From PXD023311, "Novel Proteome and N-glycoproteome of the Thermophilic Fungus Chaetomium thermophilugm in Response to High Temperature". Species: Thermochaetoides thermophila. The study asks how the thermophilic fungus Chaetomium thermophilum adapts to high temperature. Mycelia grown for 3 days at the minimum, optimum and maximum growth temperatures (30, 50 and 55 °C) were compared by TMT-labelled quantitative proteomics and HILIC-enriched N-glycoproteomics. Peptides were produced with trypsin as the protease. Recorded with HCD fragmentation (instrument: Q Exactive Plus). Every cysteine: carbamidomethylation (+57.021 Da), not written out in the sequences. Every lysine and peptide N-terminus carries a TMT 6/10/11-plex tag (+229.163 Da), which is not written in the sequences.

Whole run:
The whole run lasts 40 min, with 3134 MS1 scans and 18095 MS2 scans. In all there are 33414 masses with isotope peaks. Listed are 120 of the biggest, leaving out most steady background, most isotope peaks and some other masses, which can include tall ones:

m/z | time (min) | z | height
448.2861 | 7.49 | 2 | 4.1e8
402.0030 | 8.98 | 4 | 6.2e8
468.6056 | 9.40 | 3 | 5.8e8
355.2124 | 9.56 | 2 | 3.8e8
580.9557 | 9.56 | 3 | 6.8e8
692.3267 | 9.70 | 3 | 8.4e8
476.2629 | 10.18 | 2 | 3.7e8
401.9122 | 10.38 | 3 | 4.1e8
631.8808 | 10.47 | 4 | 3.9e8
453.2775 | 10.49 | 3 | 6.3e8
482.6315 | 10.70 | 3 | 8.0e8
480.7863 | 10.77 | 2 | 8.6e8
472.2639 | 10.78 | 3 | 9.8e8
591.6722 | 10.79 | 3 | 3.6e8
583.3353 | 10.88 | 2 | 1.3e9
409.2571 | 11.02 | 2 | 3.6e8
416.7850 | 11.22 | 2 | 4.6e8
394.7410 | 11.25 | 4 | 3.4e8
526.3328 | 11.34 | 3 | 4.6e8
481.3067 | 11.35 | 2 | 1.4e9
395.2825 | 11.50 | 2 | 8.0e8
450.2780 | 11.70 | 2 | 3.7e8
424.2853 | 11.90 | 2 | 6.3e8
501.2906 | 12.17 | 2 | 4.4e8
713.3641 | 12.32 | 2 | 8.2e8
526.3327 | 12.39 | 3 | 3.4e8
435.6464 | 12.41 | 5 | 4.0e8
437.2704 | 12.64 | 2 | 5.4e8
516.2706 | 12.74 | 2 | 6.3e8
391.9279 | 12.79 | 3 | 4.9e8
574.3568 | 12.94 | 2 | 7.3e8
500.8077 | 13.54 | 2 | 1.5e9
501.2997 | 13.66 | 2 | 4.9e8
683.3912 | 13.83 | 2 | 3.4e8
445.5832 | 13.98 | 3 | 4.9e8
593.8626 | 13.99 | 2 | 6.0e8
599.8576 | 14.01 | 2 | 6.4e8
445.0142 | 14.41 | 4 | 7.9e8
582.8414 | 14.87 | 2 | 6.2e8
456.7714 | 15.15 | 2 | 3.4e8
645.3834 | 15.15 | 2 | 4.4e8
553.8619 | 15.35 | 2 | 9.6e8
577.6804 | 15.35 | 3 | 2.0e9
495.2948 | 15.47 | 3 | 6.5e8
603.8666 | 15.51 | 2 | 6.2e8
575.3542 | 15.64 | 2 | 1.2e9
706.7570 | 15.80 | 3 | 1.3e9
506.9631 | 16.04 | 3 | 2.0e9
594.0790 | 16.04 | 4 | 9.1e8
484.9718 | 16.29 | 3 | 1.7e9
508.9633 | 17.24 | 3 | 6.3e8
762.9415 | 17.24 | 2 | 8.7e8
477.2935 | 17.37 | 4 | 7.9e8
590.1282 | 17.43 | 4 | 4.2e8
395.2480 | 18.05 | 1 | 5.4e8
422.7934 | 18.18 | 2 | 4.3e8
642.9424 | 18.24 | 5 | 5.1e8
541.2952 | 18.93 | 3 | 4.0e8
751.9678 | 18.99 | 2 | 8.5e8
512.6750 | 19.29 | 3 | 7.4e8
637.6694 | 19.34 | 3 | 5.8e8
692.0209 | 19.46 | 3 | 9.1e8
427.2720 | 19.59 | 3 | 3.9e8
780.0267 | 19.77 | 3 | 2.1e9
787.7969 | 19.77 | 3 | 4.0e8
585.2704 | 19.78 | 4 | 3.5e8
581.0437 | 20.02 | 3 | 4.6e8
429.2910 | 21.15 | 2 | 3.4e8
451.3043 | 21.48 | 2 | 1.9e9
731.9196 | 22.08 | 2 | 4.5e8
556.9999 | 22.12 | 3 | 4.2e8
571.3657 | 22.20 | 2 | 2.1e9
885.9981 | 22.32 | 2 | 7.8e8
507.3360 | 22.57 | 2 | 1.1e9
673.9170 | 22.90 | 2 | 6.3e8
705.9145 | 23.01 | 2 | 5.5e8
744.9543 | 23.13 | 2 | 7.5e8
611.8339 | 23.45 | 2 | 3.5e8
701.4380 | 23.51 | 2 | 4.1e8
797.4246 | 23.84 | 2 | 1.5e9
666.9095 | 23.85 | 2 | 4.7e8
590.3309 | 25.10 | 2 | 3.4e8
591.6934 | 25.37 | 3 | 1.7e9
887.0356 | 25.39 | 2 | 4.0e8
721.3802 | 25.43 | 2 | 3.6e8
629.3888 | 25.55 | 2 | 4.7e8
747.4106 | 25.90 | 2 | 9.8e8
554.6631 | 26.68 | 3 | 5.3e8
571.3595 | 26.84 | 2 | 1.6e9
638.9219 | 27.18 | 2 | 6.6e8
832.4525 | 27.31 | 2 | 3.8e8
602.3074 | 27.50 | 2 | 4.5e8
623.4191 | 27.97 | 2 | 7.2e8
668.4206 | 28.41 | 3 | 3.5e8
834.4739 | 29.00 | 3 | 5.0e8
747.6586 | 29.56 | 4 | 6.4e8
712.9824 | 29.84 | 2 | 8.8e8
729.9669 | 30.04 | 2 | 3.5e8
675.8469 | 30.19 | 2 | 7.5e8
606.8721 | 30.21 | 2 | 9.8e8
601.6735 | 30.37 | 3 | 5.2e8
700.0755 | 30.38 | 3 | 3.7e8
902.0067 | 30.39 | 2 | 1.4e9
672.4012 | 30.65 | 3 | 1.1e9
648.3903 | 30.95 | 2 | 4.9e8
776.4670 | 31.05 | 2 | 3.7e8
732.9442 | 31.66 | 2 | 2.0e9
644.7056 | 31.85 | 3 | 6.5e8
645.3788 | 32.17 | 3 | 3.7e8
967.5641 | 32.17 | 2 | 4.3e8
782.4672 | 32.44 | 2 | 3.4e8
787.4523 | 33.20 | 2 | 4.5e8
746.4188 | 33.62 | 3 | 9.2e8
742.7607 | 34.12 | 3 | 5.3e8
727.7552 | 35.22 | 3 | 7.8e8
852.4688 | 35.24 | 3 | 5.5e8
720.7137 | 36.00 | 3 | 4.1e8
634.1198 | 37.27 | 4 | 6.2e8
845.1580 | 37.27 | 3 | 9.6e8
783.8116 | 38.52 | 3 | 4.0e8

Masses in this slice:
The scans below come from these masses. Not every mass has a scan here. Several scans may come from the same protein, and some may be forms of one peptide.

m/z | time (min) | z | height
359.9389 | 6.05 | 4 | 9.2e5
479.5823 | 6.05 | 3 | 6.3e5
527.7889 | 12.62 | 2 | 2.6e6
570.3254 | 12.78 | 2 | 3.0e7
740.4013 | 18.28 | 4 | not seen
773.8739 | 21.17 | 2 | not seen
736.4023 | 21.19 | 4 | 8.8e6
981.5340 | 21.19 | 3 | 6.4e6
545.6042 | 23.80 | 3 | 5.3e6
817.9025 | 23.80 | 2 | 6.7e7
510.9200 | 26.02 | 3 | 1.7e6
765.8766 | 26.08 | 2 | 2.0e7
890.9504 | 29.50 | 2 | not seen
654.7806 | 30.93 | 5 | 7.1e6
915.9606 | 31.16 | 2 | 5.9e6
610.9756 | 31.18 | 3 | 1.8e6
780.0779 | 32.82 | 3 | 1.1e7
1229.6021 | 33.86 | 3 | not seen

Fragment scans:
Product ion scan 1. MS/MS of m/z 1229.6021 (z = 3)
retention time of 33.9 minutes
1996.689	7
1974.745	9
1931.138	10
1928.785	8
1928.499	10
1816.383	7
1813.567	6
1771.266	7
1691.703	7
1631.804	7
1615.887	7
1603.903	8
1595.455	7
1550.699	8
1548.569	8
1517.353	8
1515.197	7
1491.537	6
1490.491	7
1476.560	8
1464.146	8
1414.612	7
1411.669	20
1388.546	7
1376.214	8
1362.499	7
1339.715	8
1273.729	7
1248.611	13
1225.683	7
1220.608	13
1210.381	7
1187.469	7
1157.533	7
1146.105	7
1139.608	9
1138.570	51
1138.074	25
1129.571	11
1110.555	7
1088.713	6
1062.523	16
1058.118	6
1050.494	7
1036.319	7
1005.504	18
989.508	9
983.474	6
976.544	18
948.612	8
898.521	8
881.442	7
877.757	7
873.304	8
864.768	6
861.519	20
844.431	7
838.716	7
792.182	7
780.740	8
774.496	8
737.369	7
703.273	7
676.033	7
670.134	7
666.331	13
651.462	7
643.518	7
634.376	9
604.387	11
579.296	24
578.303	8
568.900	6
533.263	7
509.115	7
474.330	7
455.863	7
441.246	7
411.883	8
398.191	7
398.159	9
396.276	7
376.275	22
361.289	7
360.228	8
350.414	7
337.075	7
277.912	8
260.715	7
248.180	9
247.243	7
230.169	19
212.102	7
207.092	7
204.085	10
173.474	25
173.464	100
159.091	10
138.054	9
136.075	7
Putative IDs: {"SFDSPLEGWYPPGHGDVFESLYN[Deamidated]SGILDK at M+1": "fairly high"}
Assigned peaks:
* 136.08 = Imm-Y
* 159.09 = Imm-W
* 230.17 = cleaved tag
* 376.28 = y1
* 579.30 = b3
* 604.39 = y3
* 666.33 = b4
* 774.50 = y5
* 861.52 = y6
* 976.54 = y7
* 1005.50 = b7
* 1062.52 = b8
* 1129.57 = y19-NH3 2+
* 1138.07 = y19 2+
* 1138.57 = y19 2+ isotope
* 1139.61 = y8
* 1220.61 = a9
* 1248.61 = b9
* 1339.72 = y10
* 1411.67 = b10

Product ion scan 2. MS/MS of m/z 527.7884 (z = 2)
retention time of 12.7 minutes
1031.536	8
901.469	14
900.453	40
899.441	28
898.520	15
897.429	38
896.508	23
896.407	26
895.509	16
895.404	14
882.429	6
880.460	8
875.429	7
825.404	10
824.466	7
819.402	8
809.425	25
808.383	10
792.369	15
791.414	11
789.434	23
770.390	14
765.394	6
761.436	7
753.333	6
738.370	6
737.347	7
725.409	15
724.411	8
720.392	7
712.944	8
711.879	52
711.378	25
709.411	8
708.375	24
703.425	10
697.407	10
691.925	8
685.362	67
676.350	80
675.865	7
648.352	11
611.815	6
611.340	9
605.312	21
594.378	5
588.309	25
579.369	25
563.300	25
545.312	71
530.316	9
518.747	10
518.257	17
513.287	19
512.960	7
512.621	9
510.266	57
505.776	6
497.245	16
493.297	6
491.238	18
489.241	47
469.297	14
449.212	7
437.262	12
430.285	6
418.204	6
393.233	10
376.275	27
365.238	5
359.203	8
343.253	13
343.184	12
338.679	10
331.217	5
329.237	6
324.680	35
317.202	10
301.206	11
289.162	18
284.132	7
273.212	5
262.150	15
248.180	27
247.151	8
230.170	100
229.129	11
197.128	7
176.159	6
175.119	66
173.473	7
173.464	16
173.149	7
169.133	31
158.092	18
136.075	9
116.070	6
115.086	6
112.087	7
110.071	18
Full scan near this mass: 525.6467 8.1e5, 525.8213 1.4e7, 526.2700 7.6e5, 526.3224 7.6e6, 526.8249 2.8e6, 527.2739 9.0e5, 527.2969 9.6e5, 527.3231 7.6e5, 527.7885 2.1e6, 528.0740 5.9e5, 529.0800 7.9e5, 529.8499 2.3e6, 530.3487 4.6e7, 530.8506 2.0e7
Putative IDs: {"SIDYTAR": "high"}
Assigned peaks:
* 112.09 = Imm-R-NH3
* 136.08 = Imm-Y
* 158.09 = y1-NH3
* 175.12 = y1
* 229.13 = y2-NH3
* 230.17 = cleaved tag
* 317.20 = b1
* 430.29 = b2
* 510.27 = y4
* 545.31 = b3
* 708.38 = b4
* 738.37 = y6
* 791.41 = b5-H2O
* 809.43 = b5
* 880.46 = b6

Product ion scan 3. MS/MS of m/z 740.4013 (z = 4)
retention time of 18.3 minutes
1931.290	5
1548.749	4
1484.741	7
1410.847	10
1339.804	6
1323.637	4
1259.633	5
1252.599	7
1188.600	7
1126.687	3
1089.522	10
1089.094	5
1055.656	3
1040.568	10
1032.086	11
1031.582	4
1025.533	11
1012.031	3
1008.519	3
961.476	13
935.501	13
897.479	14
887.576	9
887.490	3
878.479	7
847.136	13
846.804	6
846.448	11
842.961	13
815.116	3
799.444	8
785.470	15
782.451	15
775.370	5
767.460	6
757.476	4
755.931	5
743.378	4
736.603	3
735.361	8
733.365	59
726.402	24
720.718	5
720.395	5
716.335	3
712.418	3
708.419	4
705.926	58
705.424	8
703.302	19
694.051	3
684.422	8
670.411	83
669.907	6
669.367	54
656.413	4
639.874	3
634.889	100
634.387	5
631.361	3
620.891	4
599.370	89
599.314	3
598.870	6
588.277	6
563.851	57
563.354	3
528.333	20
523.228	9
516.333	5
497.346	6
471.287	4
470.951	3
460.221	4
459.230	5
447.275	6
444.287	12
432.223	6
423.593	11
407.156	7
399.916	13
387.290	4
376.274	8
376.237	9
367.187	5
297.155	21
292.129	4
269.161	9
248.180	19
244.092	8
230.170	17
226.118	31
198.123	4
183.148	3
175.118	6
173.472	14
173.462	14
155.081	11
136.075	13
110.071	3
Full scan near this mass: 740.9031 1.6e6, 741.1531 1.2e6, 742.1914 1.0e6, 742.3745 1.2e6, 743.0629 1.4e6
Putative IDs: {"KAASAPAAAAAAPGAAYQDIPISNM[Oxidation]R": "high"}
Assigned peaks:
* 136.08 = Imm-Y
* 155.08 = internal PG
* 175.12 = y1
* 226.12 = internal APG
* 230.17 = cleaved tag
* 244.09 = internal QD
* 292.13 = internal YQ
* 297.16 = internal AAPG
* 367.19 = y6 2+
* 407.16 = internal YQD
* 444.29 = b5 2+
* 459.23 = y4-CH4SO
* 460.22 = internal PGAAY
* 523.23 = y4
* 528.33 = b7 2+
* 563.85 = b8 2+
* 588.28 = internal PGAAYQ
* 599.37 = b9 2+
* 634.89 = b10 2+
* 669.37 = y6-CH4SO
* 670.41 = b11 2+
* 705.93 = b12 2+
* 716.34 = y6-NH3
* 733.37 = y6
* 782.45 = y7-CH4SO
* 846.45 = y7
* 887.58 = b5
* 897.48 = y8-CH4SO
* 961.48 = y8
* 1025.53 = y9-CH4SO
* 1055.66 = b7
* 1089.52 = y9
* 1126.69 = b8
* 1188.60 = y10-CH4SO
* 1252.60 = y10
* 1259.63 = y11-CH4SO
* 1323.64 = y11
* 1339.80 = b11
* 1410.85 = b12
* 1484.74 = y14-CH4SO
* 1548.75 = y14

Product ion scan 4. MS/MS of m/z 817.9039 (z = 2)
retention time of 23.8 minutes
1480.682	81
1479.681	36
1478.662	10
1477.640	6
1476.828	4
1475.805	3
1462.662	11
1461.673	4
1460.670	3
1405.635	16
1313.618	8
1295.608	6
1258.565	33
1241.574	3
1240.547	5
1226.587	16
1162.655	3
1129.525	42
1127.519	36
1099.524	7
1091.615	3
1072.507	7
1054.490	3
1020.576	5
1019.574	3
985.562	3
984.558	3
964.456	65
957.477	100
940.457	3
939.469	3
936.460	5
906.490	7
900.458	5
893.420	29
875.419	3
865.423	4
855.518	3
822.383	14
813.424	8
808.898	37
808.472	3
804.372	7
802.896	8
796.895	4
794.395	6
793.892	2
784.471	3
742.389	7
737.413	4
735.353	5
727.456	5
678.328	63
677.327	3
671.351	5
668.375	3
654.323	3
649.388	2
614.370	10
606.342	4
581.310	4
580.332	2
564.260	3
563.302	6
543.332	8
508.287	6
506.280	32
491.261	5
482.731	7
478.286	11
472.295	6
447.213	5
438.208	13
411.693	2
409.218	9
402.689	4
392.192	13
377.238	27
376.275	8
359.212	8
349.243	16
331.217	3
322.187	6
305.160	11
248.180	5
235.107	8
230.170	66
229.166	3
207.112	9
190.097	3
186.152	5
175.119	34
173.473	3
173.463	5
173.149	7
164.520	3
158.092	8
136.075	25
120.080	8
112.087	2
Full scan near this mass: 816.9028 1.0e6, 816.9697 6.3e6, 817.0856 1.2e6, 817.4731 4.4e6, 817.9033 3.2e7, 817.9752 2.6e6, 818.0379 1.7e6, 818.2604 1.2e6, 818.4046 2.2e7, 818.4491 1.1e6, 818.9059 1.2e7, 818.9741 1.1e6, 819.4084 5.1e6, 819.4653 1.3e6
Putative IDs: {"FEGDGSAAYVSFR": "high"}
Assigned peaks:
* 112.09 = Imm-R-NH3
* 120.08 = Imm-F
* 136.08 = Imm-Y
* 158.09 = y1-NH3
* 175.12 = y1
* 207.11 = internal AY-CO
* 230.17 = cleaved tag
* 235.11 = internal AY
* 305.16 = y2-NH3
* 322.19 = y2
* 349.24 = a1
* 377.24 = b1
* 392.19 = y3-NH3
* 409.22 = y3
* 478.29 = a2
* 491.26 = y4-NH3
* 506.28 = b2
* 508.29 = y4
* 563.30 = b3
* 654.32 = y5-NH3
* 671.35 = y5
* 678.33 = b4
* 735.35 = b5
* 742.39 = y6
* 804.37 = b6-H2O
* 808.90 = parent-H2O 2+
* 813.42 = y7
* 822.38 = b6
* 865.42 = a7
* 893.42 = b7
* 900.46 = y8
* 936.46 = a8
* 939.47 = y9-H2O
* 940.46 = y9-NH3
* 957.48 = y9
* 964.46 = b8
* 1054.49 = y10-H2O
* 1072.51 = y10
* 1099.52 = a9
* 1127.52 = b9
* 1129.53 = y11
* 1226.59 = b10
* 1240.55 = y12-H2O
* 1258.57 = y12
* 1295.61 = b11-H2O
* 1313.62 = b11

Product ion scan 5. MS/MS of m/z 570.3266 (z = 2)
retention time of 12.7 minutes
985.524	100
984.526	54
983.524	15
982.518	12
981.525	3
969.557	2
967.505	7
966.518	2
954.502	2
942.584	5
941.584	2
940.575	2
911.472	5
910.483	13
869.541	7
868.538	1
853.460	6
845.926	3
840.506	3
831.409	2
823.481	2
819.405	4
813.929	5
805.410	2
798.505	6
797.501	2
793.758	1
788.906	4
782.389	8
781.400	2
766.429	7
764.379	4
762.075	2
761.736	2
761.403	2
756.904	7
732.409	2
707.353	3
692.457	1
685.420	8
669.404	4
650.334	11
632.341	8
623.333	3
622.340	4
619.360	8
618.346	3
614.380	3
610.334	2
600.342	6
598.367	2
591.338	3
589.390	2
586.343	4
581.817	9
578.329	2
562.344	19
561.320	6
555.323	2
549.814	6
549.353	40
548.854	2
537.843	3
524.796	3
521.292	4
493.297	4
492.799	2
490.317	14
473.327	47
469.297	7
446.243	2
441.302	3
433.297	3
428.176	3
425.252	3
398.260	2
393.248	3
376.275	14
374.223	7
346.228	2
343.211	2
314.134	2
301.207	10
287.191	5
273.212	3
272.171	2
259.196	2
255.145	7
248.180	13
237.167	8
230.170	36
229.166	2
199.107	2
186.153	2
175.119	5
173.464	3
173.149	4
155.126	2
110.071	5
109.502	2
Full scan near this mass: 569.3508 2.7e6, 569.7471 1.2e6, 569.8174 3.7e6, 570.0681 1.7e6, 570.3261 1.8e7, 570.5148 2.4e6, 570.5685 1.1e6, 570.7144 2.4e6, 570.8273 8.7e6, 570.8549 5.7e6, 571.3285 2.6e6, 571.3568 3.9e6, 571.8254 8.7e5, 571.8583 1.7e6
Putative IDs: {"GSFEGGK": "fairly high"}
Assigned peaks:
* 230.17 = cleaved tag
* 259.20 = a1
* 287.19 = b1
* 346.23 = a2
* 374.22 = b2
* 376.28 = y1
* 433.30 = y2
* 490.32 = y3
* 493.30 = a3
* 521.29 = b3
* 561.32 = parent-H2O 2+
* 619.36 = y4
* 622.34 = a4
* 650.33 = b4
* 707.35 = b5
* 764.38 = b6
* 766.43 = y5
* 853.46 = y6

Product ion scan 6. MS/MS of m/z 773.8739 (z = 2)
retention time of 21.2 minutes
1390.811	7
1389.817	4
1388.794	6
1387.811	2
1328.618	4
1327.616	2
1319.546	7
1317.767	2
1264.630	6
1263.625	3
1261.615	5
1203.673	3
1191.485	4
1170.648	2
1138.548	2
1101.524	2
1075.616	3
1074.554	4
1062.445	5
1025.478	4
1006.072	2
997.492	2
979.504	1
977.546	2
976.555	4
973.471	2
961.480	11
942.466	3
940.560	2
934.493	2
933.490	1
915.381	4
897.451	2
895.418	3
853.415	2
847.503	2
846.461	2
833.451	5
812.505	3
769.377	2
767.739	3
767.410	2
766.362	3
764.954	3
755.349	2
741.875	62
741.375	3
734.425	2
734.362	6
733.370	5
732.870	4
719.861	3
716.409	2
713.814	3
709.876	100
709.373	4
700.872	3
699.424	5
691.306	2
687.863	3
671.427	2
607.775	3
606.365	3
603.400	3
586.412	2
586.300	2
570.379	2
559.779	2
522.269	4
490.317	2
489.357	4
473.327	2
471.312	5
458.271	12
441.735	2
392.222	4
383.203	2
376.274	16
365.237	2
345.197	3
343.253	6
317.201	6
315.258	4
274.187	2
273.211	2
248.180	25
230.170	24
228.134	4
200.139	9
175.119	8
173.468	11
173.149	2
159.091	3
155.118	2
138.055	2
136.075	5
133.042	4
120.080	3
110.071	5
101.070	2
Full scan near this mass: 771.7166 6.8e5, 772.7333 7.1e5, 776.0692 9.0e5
Putative IDs: {"DGM[Oxidation]TFLDM[Oxidation]TVR": "fairly high"}
Assigned peaks:
* 120.08 = Imm-F
* 175.12 = y1
* 230.17 = cleaved tag
* 274.19 = y2
* 317.20 = a1
* 345.20 = b1
* 458.27 = y4-CH4SO
* 522.27 = y4
* 586.30 = b4-CH4SO
* 733.37 = b5-CH4SO
* 741.88 = parent-CH4SO 2+
* 833.45 = y7-CH4SO
* 897.45 = y7
* 934.49 = y8-CH4SO
* 961.48 = b7-CH4SO
* 1025.48 = b7
* 1138.55 = y10-CH4SO
Probably mixed in: LQVEIQTEK, 2+, precursor 773.46. Ions: y1 376.27, b2 471.31, b3 570.38, y3 606.37, b4 699.42, y4 734.43, b5 812.51, y5 847.50, b6 940.56, y6 976.56, y7 1075.62, b8 1170.65, y8 1203.67

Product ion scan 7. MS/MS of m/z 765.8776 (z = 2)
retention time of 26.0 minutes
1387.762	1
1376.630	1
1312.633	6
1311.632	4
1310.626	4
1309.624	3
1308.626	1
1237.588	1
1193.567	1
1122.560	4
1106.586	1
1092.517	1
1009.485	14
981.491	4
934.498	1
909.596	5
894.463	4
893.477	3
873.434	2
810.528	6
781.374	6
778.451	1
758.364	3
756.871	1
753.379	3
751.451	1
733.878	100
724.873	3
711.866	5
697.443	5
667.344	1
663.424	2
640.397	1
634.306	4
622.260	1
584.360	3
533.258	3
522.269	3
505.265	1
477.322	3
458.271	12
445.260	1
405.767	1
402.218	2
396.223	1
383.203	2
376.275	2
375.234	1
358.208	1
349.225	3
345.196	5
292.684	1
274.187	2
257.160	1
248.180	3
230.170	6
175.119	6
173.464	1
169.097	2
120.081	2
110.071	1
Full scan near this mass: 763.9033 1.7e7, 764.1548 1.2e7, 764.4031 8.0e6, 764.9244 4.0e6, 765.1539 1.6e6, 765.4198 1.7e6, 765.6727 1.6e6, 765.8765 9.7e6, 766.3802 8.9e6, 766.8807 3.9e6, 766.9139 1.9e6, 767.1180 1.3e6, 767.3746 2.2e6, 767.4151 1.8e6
Against scan 6, this peptide measures about 15.99 Da lighter. The peaks in common include that scan's b1, y1, y2 and y4. Shifted by that mass: that scan's b7 to 1009.49.
Putative IDs: {"DGMTFLDM[Oxidation]TVR": "high"}
Assigned peaks:
* 120.08 = Imm-F
* 175.12 = y1
* 230.17 = cleaved tag
* 257.16 = y2-NH3
* 274.19 = y2
* 345.20 = b1
* 358.21 = y3-NH3
* 375.23 = y3
* 402.22 = b2
* 458.27 = y4-CH4SO
* 505.27 = a3
* 522.27 = y4
* 533.26 = b3
* 634.31 = b4
* 733.88 = parent-CH4SO 2+
* 753.38 = a5
* 756.87 = parent-H2O 2+
* 781.37 = b5
* 894.46 = b6
* 934.50 = y8-CH4SO
* 981.49 = a7
* 1009.49 = b7
* 1092.52 = b8-CH4SO
* 1122.56 = y10-CH4SO
* 1193.57 = b9-CH4SO

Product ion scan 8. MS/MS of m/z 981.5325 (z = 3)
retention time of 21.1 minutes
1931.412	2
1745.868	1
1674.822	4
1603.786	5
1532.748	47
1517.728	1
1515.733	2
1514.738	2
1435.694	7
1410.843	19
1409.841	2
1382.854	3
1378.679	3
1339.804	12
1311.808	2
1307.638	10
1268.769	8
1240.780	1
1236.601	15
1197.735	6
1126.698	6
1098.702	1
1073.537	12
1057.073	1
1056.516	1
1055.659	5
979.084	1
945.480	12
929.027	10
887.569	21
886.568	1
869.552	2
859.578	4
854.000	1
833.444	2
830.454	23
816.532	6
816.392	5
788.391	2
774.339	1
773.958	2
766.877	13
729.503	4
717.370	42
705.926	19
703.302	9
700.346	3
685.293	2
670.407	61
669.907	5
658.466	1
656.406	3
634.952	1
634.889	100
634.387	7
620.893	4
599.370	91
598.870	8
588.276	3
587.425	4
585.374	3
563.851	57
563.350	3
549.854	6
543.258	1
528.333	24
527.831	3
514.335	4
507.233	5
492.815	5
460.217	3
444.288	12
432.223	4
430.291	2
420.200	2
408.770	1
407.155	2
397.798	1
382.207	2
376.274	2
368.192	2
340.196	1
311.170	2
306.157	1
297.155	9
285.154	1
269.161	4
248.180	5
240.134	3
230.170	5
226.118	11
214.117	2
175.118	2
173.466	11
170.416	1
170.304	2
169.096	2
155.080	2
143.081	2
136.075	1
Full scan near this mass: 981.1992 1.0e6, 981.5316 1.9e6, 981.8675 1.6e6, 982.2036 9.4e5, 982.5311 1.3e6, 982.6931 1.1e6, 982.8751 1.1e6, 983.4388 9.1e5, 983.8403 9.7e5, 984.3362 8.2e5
Compared with scan 3, this peptide measures about 16.00 Da lighter. Shared peaks include scan 3's b8 2+, b9 2+, b10 2+, b11, b11 2+, b12, b12 2+ and y1. Shifted by that mass: scan 3's y4 to 507.23, y6 to 717.37, y7 to 830.45, y8 to 945.48, y9 to 1073.54.
Putative IDs: {"KAASAPAAAAAAPGAAYQDIPISNMR": "high"}
Assigned peaks:
* 136.08 = Imm-Y
* 143.08 = internal AA
* 155.08 = internal PG
* 169.10 = internal AP
* 175.12 = y1
* 214.12 = internal AAA
* 226.12 = internal APG
* 230.17 = cleaved tag
* 240.13 = internal APA
* 285.15 = internal AAAA
* 297.16 = internal AAPG
* 306.16 = y2
* 311.17 = internal APAA
* 382.21 = internal PAAAA
* 407.16 = internal YQD
* 408.77 = b4 2+
* 420.20 = y3
* 444.29 = b5 2+
* 460.22 = internal PGAAY
* 492.82 = b6 2+
* 507.23 = y4
* 528.33 = b7 2+
* 543.26 = internal PISNM
* 563.85 = b8 2+
* 587.43 = b1
* 588.28 = internal PGAAYQ
* 599.37 = b9 2+
* 634.89 = b10 2+
* 658.47 = b2
* 670.41 = b11 2+
* 700.35 = y6-NH3
* 705.93 = b12 2+
* 717.37 = y6
* 729.50 = b3
* 766.88 = y14 2+
* 773.96 = b14-H2O 2+
* 816.53 = b4
* 830.45 = y7
* 854.00 = b16 2+
* 859.58 = a5
* 869.55 = b5-H2O
* 887.57 = b5
* 945.48 = y8
* 1055.66 = b7
* 1056.52 = y9-NH3
* 1057.07 = b19 2+
* 1073.54 = y9
* 1098.70 = a8
* 1126.70 = b8
* 1197.74 = b9
* 1236.60 = y10
* 1240.78 = a10
* 1268.77 = b10
* 1307.64 = y11
* 1311.81 = a11
* 1339.80 = b11
* 1378.68 = y12
* 1382.85 = a12
* 1410.84 = b12
* 1435.69 = y13
* 1514.74 = y14-H2O
* 1515.73 = y14-NH3
* 1532.75 = y14
* 1603.79 = y15
* 1674.82 = y16
* 1745.87 = y17

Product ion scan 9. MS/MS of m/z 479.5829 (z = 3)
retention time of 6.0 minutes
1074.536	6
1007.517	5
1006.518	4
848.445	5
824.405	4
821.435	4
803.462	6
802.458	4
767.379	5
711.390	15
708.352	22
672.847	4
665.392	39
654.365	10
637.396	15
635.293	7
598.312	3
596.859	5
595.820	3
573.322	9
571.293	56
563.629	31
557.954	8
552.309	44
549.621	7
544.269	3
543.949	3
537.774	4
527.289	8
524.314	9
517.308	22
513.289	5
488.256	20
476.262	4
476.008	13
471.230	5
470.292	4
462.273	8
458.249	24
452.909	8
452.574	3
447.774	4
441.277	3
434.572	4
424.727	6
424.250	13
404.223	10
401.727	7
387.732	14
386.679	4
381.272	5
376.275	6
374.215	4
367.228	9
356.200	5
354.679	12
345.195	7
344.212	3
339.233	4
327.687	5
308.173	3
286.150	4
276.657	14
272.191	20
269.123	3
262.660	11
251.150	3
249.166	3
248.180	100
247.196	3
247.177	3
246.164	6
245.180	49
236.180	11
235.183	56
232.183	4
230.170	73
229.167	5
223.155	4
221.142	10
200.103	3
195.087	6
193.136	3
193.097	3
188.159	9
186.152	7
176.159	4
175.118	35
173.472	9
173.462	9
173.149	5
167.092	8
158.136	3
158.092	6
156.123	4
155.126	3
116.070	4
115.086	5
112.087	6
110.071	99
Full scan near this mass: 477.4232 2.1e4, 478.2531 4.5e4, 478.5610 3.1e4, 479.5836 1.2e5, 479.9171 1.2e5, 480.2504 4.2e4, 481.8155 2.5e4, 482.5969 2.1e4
Putative IDs: {"HGQLHM[Oxidation]NAQR": "high"}
Assigned peaks:
* 110.07 = Imm-H
* 112.09 = Imm-R-NH3
* 158.09 = y1-NH3
* 175.12 = y1
* 230.17 = cleaved tag
* 276.66 = b3 2+
* 286.15 = y2-NH3
* 339.23 = a1
* 354.68 = y6-CH4SO 2+
* 367.23 = b1
* 374.22 = y3
* 386.68 = y6 2+
* 401.73 = b5 2+
* 424.25 = b2
* 458.25 = parent-CH4SO 3+
* 471.23 = y4-NH3
* 488.26 = y4
* 524.31 = a3
* 552.31 = b3
* 571.29 = y5-CH4SO
* 635.29 = y5
* 637.40 = a4
* 665.39 = b4
* 708.35 = y6-CH4SO
* 802.46 = b5
* 821.44 = y7-CH4SO
* 1006.52 = y9-CH4SO
* 1007.52 = y9-CH4SO isotope

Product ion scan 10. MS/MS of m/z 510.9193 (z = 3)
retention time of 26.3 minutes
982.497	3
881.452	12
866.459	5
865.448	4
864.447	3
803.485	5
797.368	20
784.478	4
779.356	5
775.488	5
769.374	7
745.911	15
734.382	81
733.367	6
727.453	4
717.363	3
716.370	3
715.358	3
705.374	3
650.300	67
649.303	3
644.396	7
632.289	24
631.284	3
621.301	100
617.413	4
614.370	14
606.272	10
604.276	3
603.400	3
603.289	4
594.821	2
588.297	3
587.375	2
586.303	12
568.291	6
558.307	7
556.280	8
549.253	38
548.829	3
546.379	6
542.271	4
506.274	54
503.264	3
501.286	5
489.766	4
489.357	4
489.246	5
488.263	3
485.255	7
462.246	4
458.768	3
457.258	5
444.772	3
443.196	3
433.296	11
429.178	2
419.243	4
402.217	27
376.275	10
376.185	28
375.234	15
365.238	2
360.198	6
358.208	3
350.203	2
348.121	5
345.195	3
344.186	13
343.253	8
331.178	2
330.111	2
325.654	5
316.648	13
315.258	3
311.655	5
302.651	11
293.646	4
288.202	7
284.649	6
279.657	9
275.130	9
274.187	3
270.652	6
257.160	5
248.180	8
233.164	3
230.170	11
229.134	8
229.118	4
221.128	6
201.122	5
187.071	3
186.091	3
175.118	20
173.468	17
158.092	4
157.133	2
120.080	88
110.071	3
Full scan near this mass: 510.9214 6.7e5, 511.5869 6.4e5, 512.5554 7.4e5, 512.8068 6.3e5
Same neutral mass as scan 7, in a different charge state and at about the same time. A modification may sit on another residue here, which would move the fragments between the two sites. The peaks in common include that scan's b1, b2, y1, y2 and y3.
Putative IDs: {"DGM[Oxidation]TFLDMTVR": "high"}
Assigned peaks:
* 120.08 = Imm-F
* 158.09 = y1-NH3
* 175.12 = y1
* 201.12 = internal TV
* 229.12 = internal LD
* 230.17 = cleaved tag
* 257.16 = y2-NH3
* 274.19 = y2
* 330.11 = internal DMT-H2O
* 345.20 = b1
* 348.12 = internal DMT
* 358.21 = y3-NH3
* 375.23 = y3
* 376.19 = internal FLD
* 402.22 = b2
* 485.26 = b3-CH4SO
* 488.26 = y4-H2O
* 489.25 = y4-NH3
* 506.27 = y4
* 549.25 = b3
* 586.30 = b4-CH4SO
* 603.29 = y5-H2O
* 604.28 = y5-NH3
* 621.30 = y5
* 632.29 = b4-H2O
* 650.30 = b4
* 716.37 = y6-H2O
* 717.36 = y6-NH3
* 733.37 = b5-CH4SO
* 734.38 = y6
* 769.37 = a5
* 779.36 = b5-H2O
* 797.37 = b5
* 881.45 = y7
* 982.50 = y8

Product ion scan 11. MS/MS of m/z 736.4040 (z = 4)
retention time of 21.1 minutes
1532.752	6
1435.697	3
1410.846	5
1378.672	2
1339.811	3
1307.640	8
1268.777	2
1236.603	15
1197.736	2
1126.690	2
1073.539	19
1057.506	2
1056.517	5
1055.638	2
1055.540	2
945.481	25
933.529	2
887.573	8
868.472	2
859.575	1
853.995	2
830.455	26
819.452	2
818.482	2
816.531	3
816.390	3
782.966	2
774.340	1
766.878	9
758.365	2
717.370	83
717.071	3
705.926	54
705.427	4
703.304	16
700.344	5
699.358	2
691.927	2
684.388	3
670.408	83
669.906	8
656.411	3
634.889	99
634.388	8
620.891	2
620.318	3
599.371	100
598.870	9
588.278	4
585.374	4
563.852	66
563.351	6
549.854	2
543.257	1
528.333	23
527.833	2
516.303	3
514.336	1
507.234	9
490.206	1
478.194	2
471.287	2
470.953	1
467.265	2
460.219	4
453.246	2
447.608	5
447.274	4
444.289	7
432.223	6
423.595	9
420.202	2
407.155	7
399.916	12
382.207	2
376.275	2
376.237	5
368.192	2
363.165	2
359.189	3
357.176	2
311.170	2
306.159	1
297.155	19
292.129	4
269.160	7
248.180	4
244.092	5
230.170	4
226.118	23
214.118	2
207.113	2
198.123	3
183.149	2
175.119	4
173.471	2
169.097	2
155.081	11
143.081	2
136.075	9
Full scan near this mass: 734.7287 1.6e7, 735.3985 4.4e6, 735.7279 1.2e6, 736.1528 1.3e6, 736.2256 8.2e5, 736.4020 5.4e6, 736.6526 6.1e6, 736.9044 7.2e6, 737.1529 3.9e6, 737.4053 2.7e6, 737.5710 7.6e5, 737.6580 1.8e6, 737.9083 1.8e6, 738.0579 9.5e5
The same neutral mass as scan 8, in a different charge state and at about the same time. The peaks in common include that scan's y8, y9, y10, y11, y12, y13, y14 and y14 2+.
Putative IDs: {"KAASAPAAAAAAPGAAYQDIPISNMR": "high"}
Assigned peaks:
* 136.08 = Imm-Y
* 143.08 = internal AA
* 155.08 = internal PG
* 169.10 = internal AP
* 175.12 = y1
* 214.12 = internal AAA
* 226.12 = internal APG
* 230.17 = cleaved tag
* 244.09 = internal QD
* 292.13 = internal YQ
* 297.16 = internal AAPG
* 306.16 = y2
* 311.17 = internal APAA
* 357.18 = internal QDI
* 359.19 = y6 2+
* 363.17 = internal AYQ
* 382.21 = internal PAAAA
* 407.16 = internal YQD
* 420.20 = y3
* 444.29 = b5 2+
* 453.25 = internal PAAAAA
* 460.22 = internal PGAAY
* 478.19 = internal AYQD
* 490.21 = y4-NH3
* 507.23 = y4
* 528.33 = b7 2+
* 543.26 = internal PISNM
* 563.85 = b8 2+
* 588.28 = internal PGAAYQ
* 599.37 = b9 2+
* 620.32 = y5
* 634.89 = b10 2+
* 670.41 = b11 2+
* 699.36 = y6-H2O
* 700.34 = y6-NH3
* 705.93 = b12 2+
* 717.37 = y6
* 758.37 = y14-NH3 2+
* 766.88 = y14 2+
* 782.97 = b14 2+
* 816.53 = b4
* 818.48 = b15 2+
* 830.46 = y7
* 854.00 = b16 2+
* 859.58 = a5
* 887.57 = b5
* 945.48 = y8
* 1056.52 = y9-NH3
* 1073.54 = y9
* 1126.69 = b8
* 1197.74 = b9
* 1236.60 = y10
* 1268.78 = b10
* 1307.64 = y11
* 1339.81 = b11
* 1378.67 = y12
* 1410.85 = b12
* 1435.70 = y13
* 1532.75 = y14

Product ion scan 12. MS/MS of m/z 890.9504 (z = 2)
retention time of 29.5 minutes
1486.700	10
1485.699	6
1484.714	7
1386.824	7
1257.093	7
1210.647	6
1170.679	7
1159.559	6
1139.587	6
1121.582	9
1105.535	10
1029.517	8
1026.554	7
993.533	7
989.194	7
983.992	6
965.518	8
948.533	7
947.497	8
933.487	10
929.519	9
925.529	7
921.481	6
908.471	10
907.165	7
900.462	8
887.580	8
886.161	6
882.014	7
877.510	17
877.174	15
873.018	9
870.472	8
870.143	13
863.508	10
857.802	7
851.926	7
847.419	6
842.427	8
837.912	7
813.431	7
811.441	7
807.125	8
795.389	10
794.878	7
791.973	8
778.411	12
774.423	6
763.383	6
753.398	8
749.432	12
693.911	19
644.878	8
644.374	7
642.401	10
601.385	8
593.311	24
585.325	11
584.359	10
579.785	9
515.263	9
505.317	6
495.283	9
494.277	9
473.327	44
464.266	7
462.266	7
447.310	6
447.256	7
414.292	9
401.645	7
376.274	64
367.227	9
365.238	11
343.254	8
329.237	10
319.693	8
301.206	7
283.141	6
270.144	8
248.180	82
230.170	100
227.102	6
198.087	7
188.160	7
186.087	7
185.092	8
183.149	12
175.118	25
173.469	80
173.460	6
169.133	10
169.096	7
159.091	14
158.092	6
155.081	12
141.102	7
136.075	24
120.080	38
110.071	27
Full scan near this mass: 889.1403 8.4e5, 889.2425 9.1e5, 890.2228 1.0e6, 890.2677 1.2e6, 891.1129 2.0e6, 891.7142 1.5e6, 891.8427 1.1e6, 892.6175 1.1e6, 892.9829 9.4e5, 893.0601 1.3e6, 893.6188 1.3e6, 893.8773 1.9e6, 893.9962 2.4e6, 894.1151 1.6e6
Putative IDs: none found

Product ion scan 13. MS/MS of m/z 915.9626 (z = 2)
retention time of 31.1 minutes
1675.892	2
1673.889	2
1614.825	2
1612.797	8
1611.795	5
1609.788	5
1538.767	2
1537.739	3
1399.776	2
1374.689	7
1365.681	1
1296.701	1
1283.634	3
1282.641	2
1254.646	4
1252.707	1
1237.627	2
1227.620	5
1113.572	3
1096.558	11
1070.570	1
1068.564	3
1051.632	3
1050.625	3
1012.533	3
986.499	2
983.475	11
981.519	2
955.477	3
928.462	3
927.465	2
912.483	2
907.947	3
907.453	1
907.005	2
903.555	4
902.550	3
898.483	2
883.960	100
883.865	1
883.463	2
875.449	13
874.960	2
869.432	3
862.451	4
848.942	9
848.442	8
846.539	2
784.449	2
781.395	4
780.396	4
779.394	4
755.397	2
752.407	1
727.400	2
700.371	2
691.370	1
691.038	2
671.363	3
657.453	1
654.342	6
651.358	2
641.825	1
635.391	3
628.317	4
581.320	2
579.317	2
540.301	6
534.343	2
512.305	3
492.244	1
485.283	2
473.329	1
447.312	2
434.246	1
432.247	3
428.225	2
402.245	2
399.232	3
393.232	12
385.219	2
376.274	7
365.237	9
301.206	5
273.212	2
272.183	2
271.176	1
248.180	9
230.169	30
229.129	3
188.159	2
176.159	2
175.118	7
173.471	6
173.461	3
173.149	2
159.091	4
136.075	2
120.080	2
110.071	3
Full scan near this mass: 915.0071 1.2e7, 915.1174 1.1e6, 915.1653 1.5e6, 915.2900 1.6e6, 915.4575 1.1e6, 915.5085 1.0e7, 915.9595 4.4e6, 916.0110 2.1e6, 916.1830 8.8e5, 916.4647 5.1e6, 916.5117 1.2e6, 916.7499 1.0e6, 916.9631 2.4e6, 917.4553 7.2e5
Putative IDs: {"YFNTNNIWM[Oxidation]NLR": "high"}
Assigned peaks:
* 120.08 = Imm-F
* 136.08 = Imm-Y
* 159.09 = Imm-W
* 175.12 = y1
* 230.17 = cleaved tag
* 271.18 = y2-NH3
* 365.24 = a1
* 385.22 = y3-NH3
* 393.23 = b1
* 402.25 = y3
* 485.28 = y4-CH4SO
* 512.31 = a2
* 540.30 = b2
* 654.34 = b3
* 671.36 = y5-CH4SO
* 727.40 = a4
* 755.40 = b4
* 784.45 = y6-CH4SO
* 848.44 = y6
* 869.43 = b5
* 883.96 = parent-CH4SO 2+
* 898.48 = y7-CH4SO
* 907.45 = parent-NH3 2+
* 907.95 = parent-NH3 2+ isotope
* 955.48 = a6
* 983.48 = b6
* 1012.53 = y8-CH4SO
* 1068.56 = a7
* 1096.56 = b7
* 1113.57 = y9-CH4SO
* 1227.62 = y10-CH4SO
* 1254.65 = a8
* 1282.64 = b8
* 1283.63 = b8 isotope
* 1365.68 = b9-CH4SO
* 1374.69 = y11-CH4SO
Probably mixed in: AMFAEFGPITSAK, 2+, precursor 914.51. Ions: y1 376.27, b2 432.25, y2 447.31, y3 534.34, b3 579.32, y4 635.39, b5 779.39, y7 902.55

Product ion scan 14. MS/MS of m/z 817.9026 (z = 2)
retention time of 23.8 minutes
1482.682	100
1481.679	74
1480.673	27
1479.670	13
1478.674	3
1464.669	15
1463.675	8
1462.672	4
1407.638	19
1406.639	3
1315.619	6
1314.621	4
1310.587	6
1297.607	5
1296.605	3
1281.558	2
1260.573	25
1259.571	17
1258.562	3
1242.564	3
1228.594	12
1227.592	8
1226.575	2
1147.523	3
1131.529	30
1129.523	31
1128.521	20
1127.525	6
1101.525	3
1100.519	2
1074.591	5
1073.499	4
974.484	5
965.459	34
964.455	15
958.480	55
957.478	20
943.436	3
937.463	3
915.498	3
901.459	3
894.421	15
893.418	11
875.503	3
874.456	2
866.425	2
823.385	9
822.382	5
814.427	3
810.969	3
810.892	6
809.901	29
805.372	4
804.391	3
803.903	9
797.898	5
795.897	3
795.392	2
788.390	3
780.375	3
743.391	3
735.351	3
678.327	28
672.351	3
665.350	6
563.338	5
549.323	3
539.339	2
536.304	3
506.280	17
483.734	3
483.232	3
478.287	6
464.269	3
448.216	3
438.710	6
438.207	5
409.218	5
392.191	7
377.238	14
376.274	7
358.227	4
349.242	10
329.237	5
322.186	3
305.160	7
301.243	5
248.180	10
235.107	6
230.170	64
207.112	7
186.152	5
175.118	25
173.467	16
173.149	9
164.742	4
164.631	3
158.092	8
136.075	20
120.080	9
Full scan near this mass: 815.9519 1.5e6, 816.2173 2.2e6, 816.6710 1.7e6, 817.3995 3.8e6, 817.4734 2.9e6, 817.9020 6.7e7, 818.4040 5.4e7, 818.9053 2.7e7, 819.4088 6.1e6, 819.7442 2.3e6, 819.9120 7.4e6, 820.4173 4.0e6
The same precursor as scan 4 and at about the same time. The peaks in common include that scan's b9, b10, y1, y2, y3, y9, y11 and y12.
Putative IDs: {"FEGDGSAAYVSFR": "high"}
Assigned peaks:
* 120.08 = Imm-F
* 136.08 = Imm-Y
* 158.09 = y1-NH3
* 175.12 = y1
* 230.17 = cleaved tag
* 305.16 = y2-NH3
* 322.19 = y2
* 349.24 = a1
* 377.24 = b1
* 392.19 = y3-NH3
* 409.22 = y3
* 478.29 = a2
* 506.28 = b2
* 678.33 = b4
* 735.35 = b5
* 822.38 = b6
* 893.42 = b7
* 957.48 = y9
* 964.46 = b8
* 1127.53 = b9
* 1129.52 = y11
* 1226.58 = b10
* 1258.56 = y12

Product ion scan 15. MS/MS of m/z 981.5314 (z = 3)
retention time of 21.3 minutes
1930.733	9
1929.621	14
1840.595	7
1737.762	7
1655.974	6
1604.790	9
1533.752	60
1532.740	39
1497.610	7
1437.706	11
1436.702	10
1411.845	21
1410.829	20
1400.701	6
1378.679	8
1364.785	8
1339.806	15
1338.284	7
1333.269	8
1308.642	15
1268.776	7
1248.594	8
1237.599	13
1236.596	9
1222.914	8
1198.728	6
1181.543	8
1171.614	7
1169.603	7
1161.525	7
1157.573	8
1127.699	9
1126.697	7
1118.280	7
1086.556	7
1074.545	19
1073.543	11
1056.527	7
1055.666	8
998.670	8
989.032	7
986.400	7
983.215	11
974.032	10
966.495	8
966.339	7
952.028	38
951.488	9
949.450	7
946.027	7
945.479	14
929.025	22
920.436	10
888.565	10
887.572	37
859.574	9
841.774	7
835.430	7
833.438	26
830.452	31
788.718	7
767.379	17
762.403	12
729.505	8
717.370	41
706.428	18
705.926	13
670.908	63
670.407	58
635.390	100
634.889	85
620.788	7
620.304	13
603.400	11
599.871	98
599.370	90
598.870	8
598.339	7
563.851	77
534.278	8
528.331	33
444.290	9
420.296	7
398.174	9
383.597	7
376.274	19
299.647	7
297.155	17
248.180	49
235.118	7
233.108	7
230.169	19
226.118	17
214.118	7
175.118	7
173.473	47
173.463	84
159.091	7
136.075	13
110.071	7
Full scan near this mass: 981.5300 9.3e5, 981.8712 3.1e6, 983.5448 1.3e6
Same precursor as scan 8 and at about the same time. Recurring here: that scan's y1, y6, y7, y8, y9, y10, y12 and y14.
Putative IDs: {"KAASAPAAAAAAPGAAYQDIPISNMR": "high"}
Assigned peaks:
* 136.08 = Imm-Y
* 175.12 = y1
* 214.12 = internal AAA
* 226.12 = internal APG
* 230.17 = cleaved tag
* 297.16 = internal AAPG
* 444.29 = b5 2+
* 528.33 = b7 2+
* 563.85 = b8 2+
* 599.37 = b9 2+
* 599.87 = b9 2+ isotope
* 634.89 = b10 2+
* 635.39 = b10 2+ isotope
* 670.41 = b11 2+
* 670.91 = b11 2+ isotope
* 705.93 = b12 2+
* 706.43 = b12 2+ isotope
* 717.37 = y6
* 729.51 = b3
* 830.45 = y7
* 859.57 = a5
* 887.57 = b5
* 945.48 = y8
* 1055.67 = b7
* 1056.53 = y9-NH3
* 1073.54 = y9
* 1126.70 = b8
* 1236.60 = y10
* 1237.60 = y10 isotope
* 1268.78 = b10
* 1339.81 = b11
* 1378.68 = y12
* 1410.83 = b12
* 1411.85 = b12 isotope
* 1532.74 = y14
* 1533.75 = y14 isotope

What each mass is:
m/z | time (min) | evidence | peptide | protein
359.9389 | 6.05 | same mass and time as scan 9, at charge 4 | HGQLHM[Oxidation]NAQR | UTP--glucose-1-phosphate uridylyltransferase (G0SBJ0)
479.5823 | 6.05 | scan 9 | HGQLHM[Oxidation]NAQR | UTP--glucose-1-phosphate uridylyltransferase (G0SBJ0)
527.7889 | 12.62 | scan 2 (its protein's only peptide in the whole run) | SIDYTAR | RNA polymerase I-like protein (G0SHE4) (rests on one peptide)
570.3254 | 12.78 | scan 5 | GSFEGGK | Pyrroloquinoline quinone-dependent pyranose dehydrogenase beta-propeller domain-containing protein (G0SEP0)
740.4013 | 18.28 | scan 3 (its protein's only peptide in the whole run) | KAASAPAAAAAAPGAAYQDIPISNM[Oxidation]R | CTHT_0032020 (rests on one peptide)
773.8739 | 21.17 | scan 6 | DGM[Oxidation]TFLDM[Oxidation]TVR | UTP--glucose-1-phosphate uridylyltransferase (G0SBJ0)
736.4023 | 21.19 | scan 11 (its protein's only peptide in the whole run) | KAASAPAAAAAAPGAAYQDIPISNMR | CTHT_0032020 (rests on one peptide)
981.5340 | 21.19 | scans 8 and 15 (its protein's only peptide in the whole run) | KAASAPAAAAAAPGAAYQDIPISNMR | CTHT_0032020 (rests on one peptide)
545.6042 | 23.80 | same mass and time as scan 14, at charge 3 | FEGDGSAAYVSFR | Pyrroloquinoline quinone-dependent pyranose dehydrogenase beta-propeller domain-containing protein (G0SEP0)
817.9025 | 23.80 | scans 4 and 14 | FEGDGSAAYVSFR | Pyrroloquinoline quinone-dependent pyranose dehydrogenase beta-propeller domain-containing protein (G0SEP0)
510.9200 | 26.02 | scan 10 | DGM[Oxidation]TFLDMTVR | UTP--glucose-1-phosphate uridylyltransferase (G0SBJ0)
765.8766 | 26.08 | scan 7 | DGMTFLDM[Oxidation]TVR | UTP--glucose-1-phosphate uridylyltransferase (G0SBJ0)
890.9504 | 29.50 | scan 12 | unassigned | -
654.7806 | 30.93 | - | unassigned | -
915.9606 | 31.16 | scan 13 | YFNTNNIWM[Oxidation]NLR | UTP--glucose-1-phosphate uridylyltransferase (G0SBJ0)
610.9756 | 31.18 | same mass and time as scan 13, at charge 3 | YFNTNNIWM[Oxidation]NLR | UTP--glucose-1-phosphate uridylyltransferase (G0SBJ0)
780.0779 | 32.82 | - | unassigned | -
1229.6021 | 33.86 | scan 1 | SFDSPLEGWYPPGHGDVFESLYN[Deamidated]SGILDK at M+1 | UTP--glucose-1-phosphate uridylyltransferase (G0SBJ0)

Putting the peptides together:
- Scans 1, 6, 7, 9, 10 and 13: 4 peptides of UTP--glucose-1-phosphate uridylyltransferase (CTHT_0053750, G0SBJ0, Chaetomium thermophilum). These scans cover residues 230-240, 303-331, 415-426 and 508-517 of its 602 residues.
- Scans 4, 5 and 14: 2 peptides of Pyrroloquinoline quinone-dependent pyranose dehydrogenase beta-propeller domain-containing protein (CTHT_0064430, G0SEP0, Chaetomium thermophilum). These scans cover residues 334-353 of its 467 residues.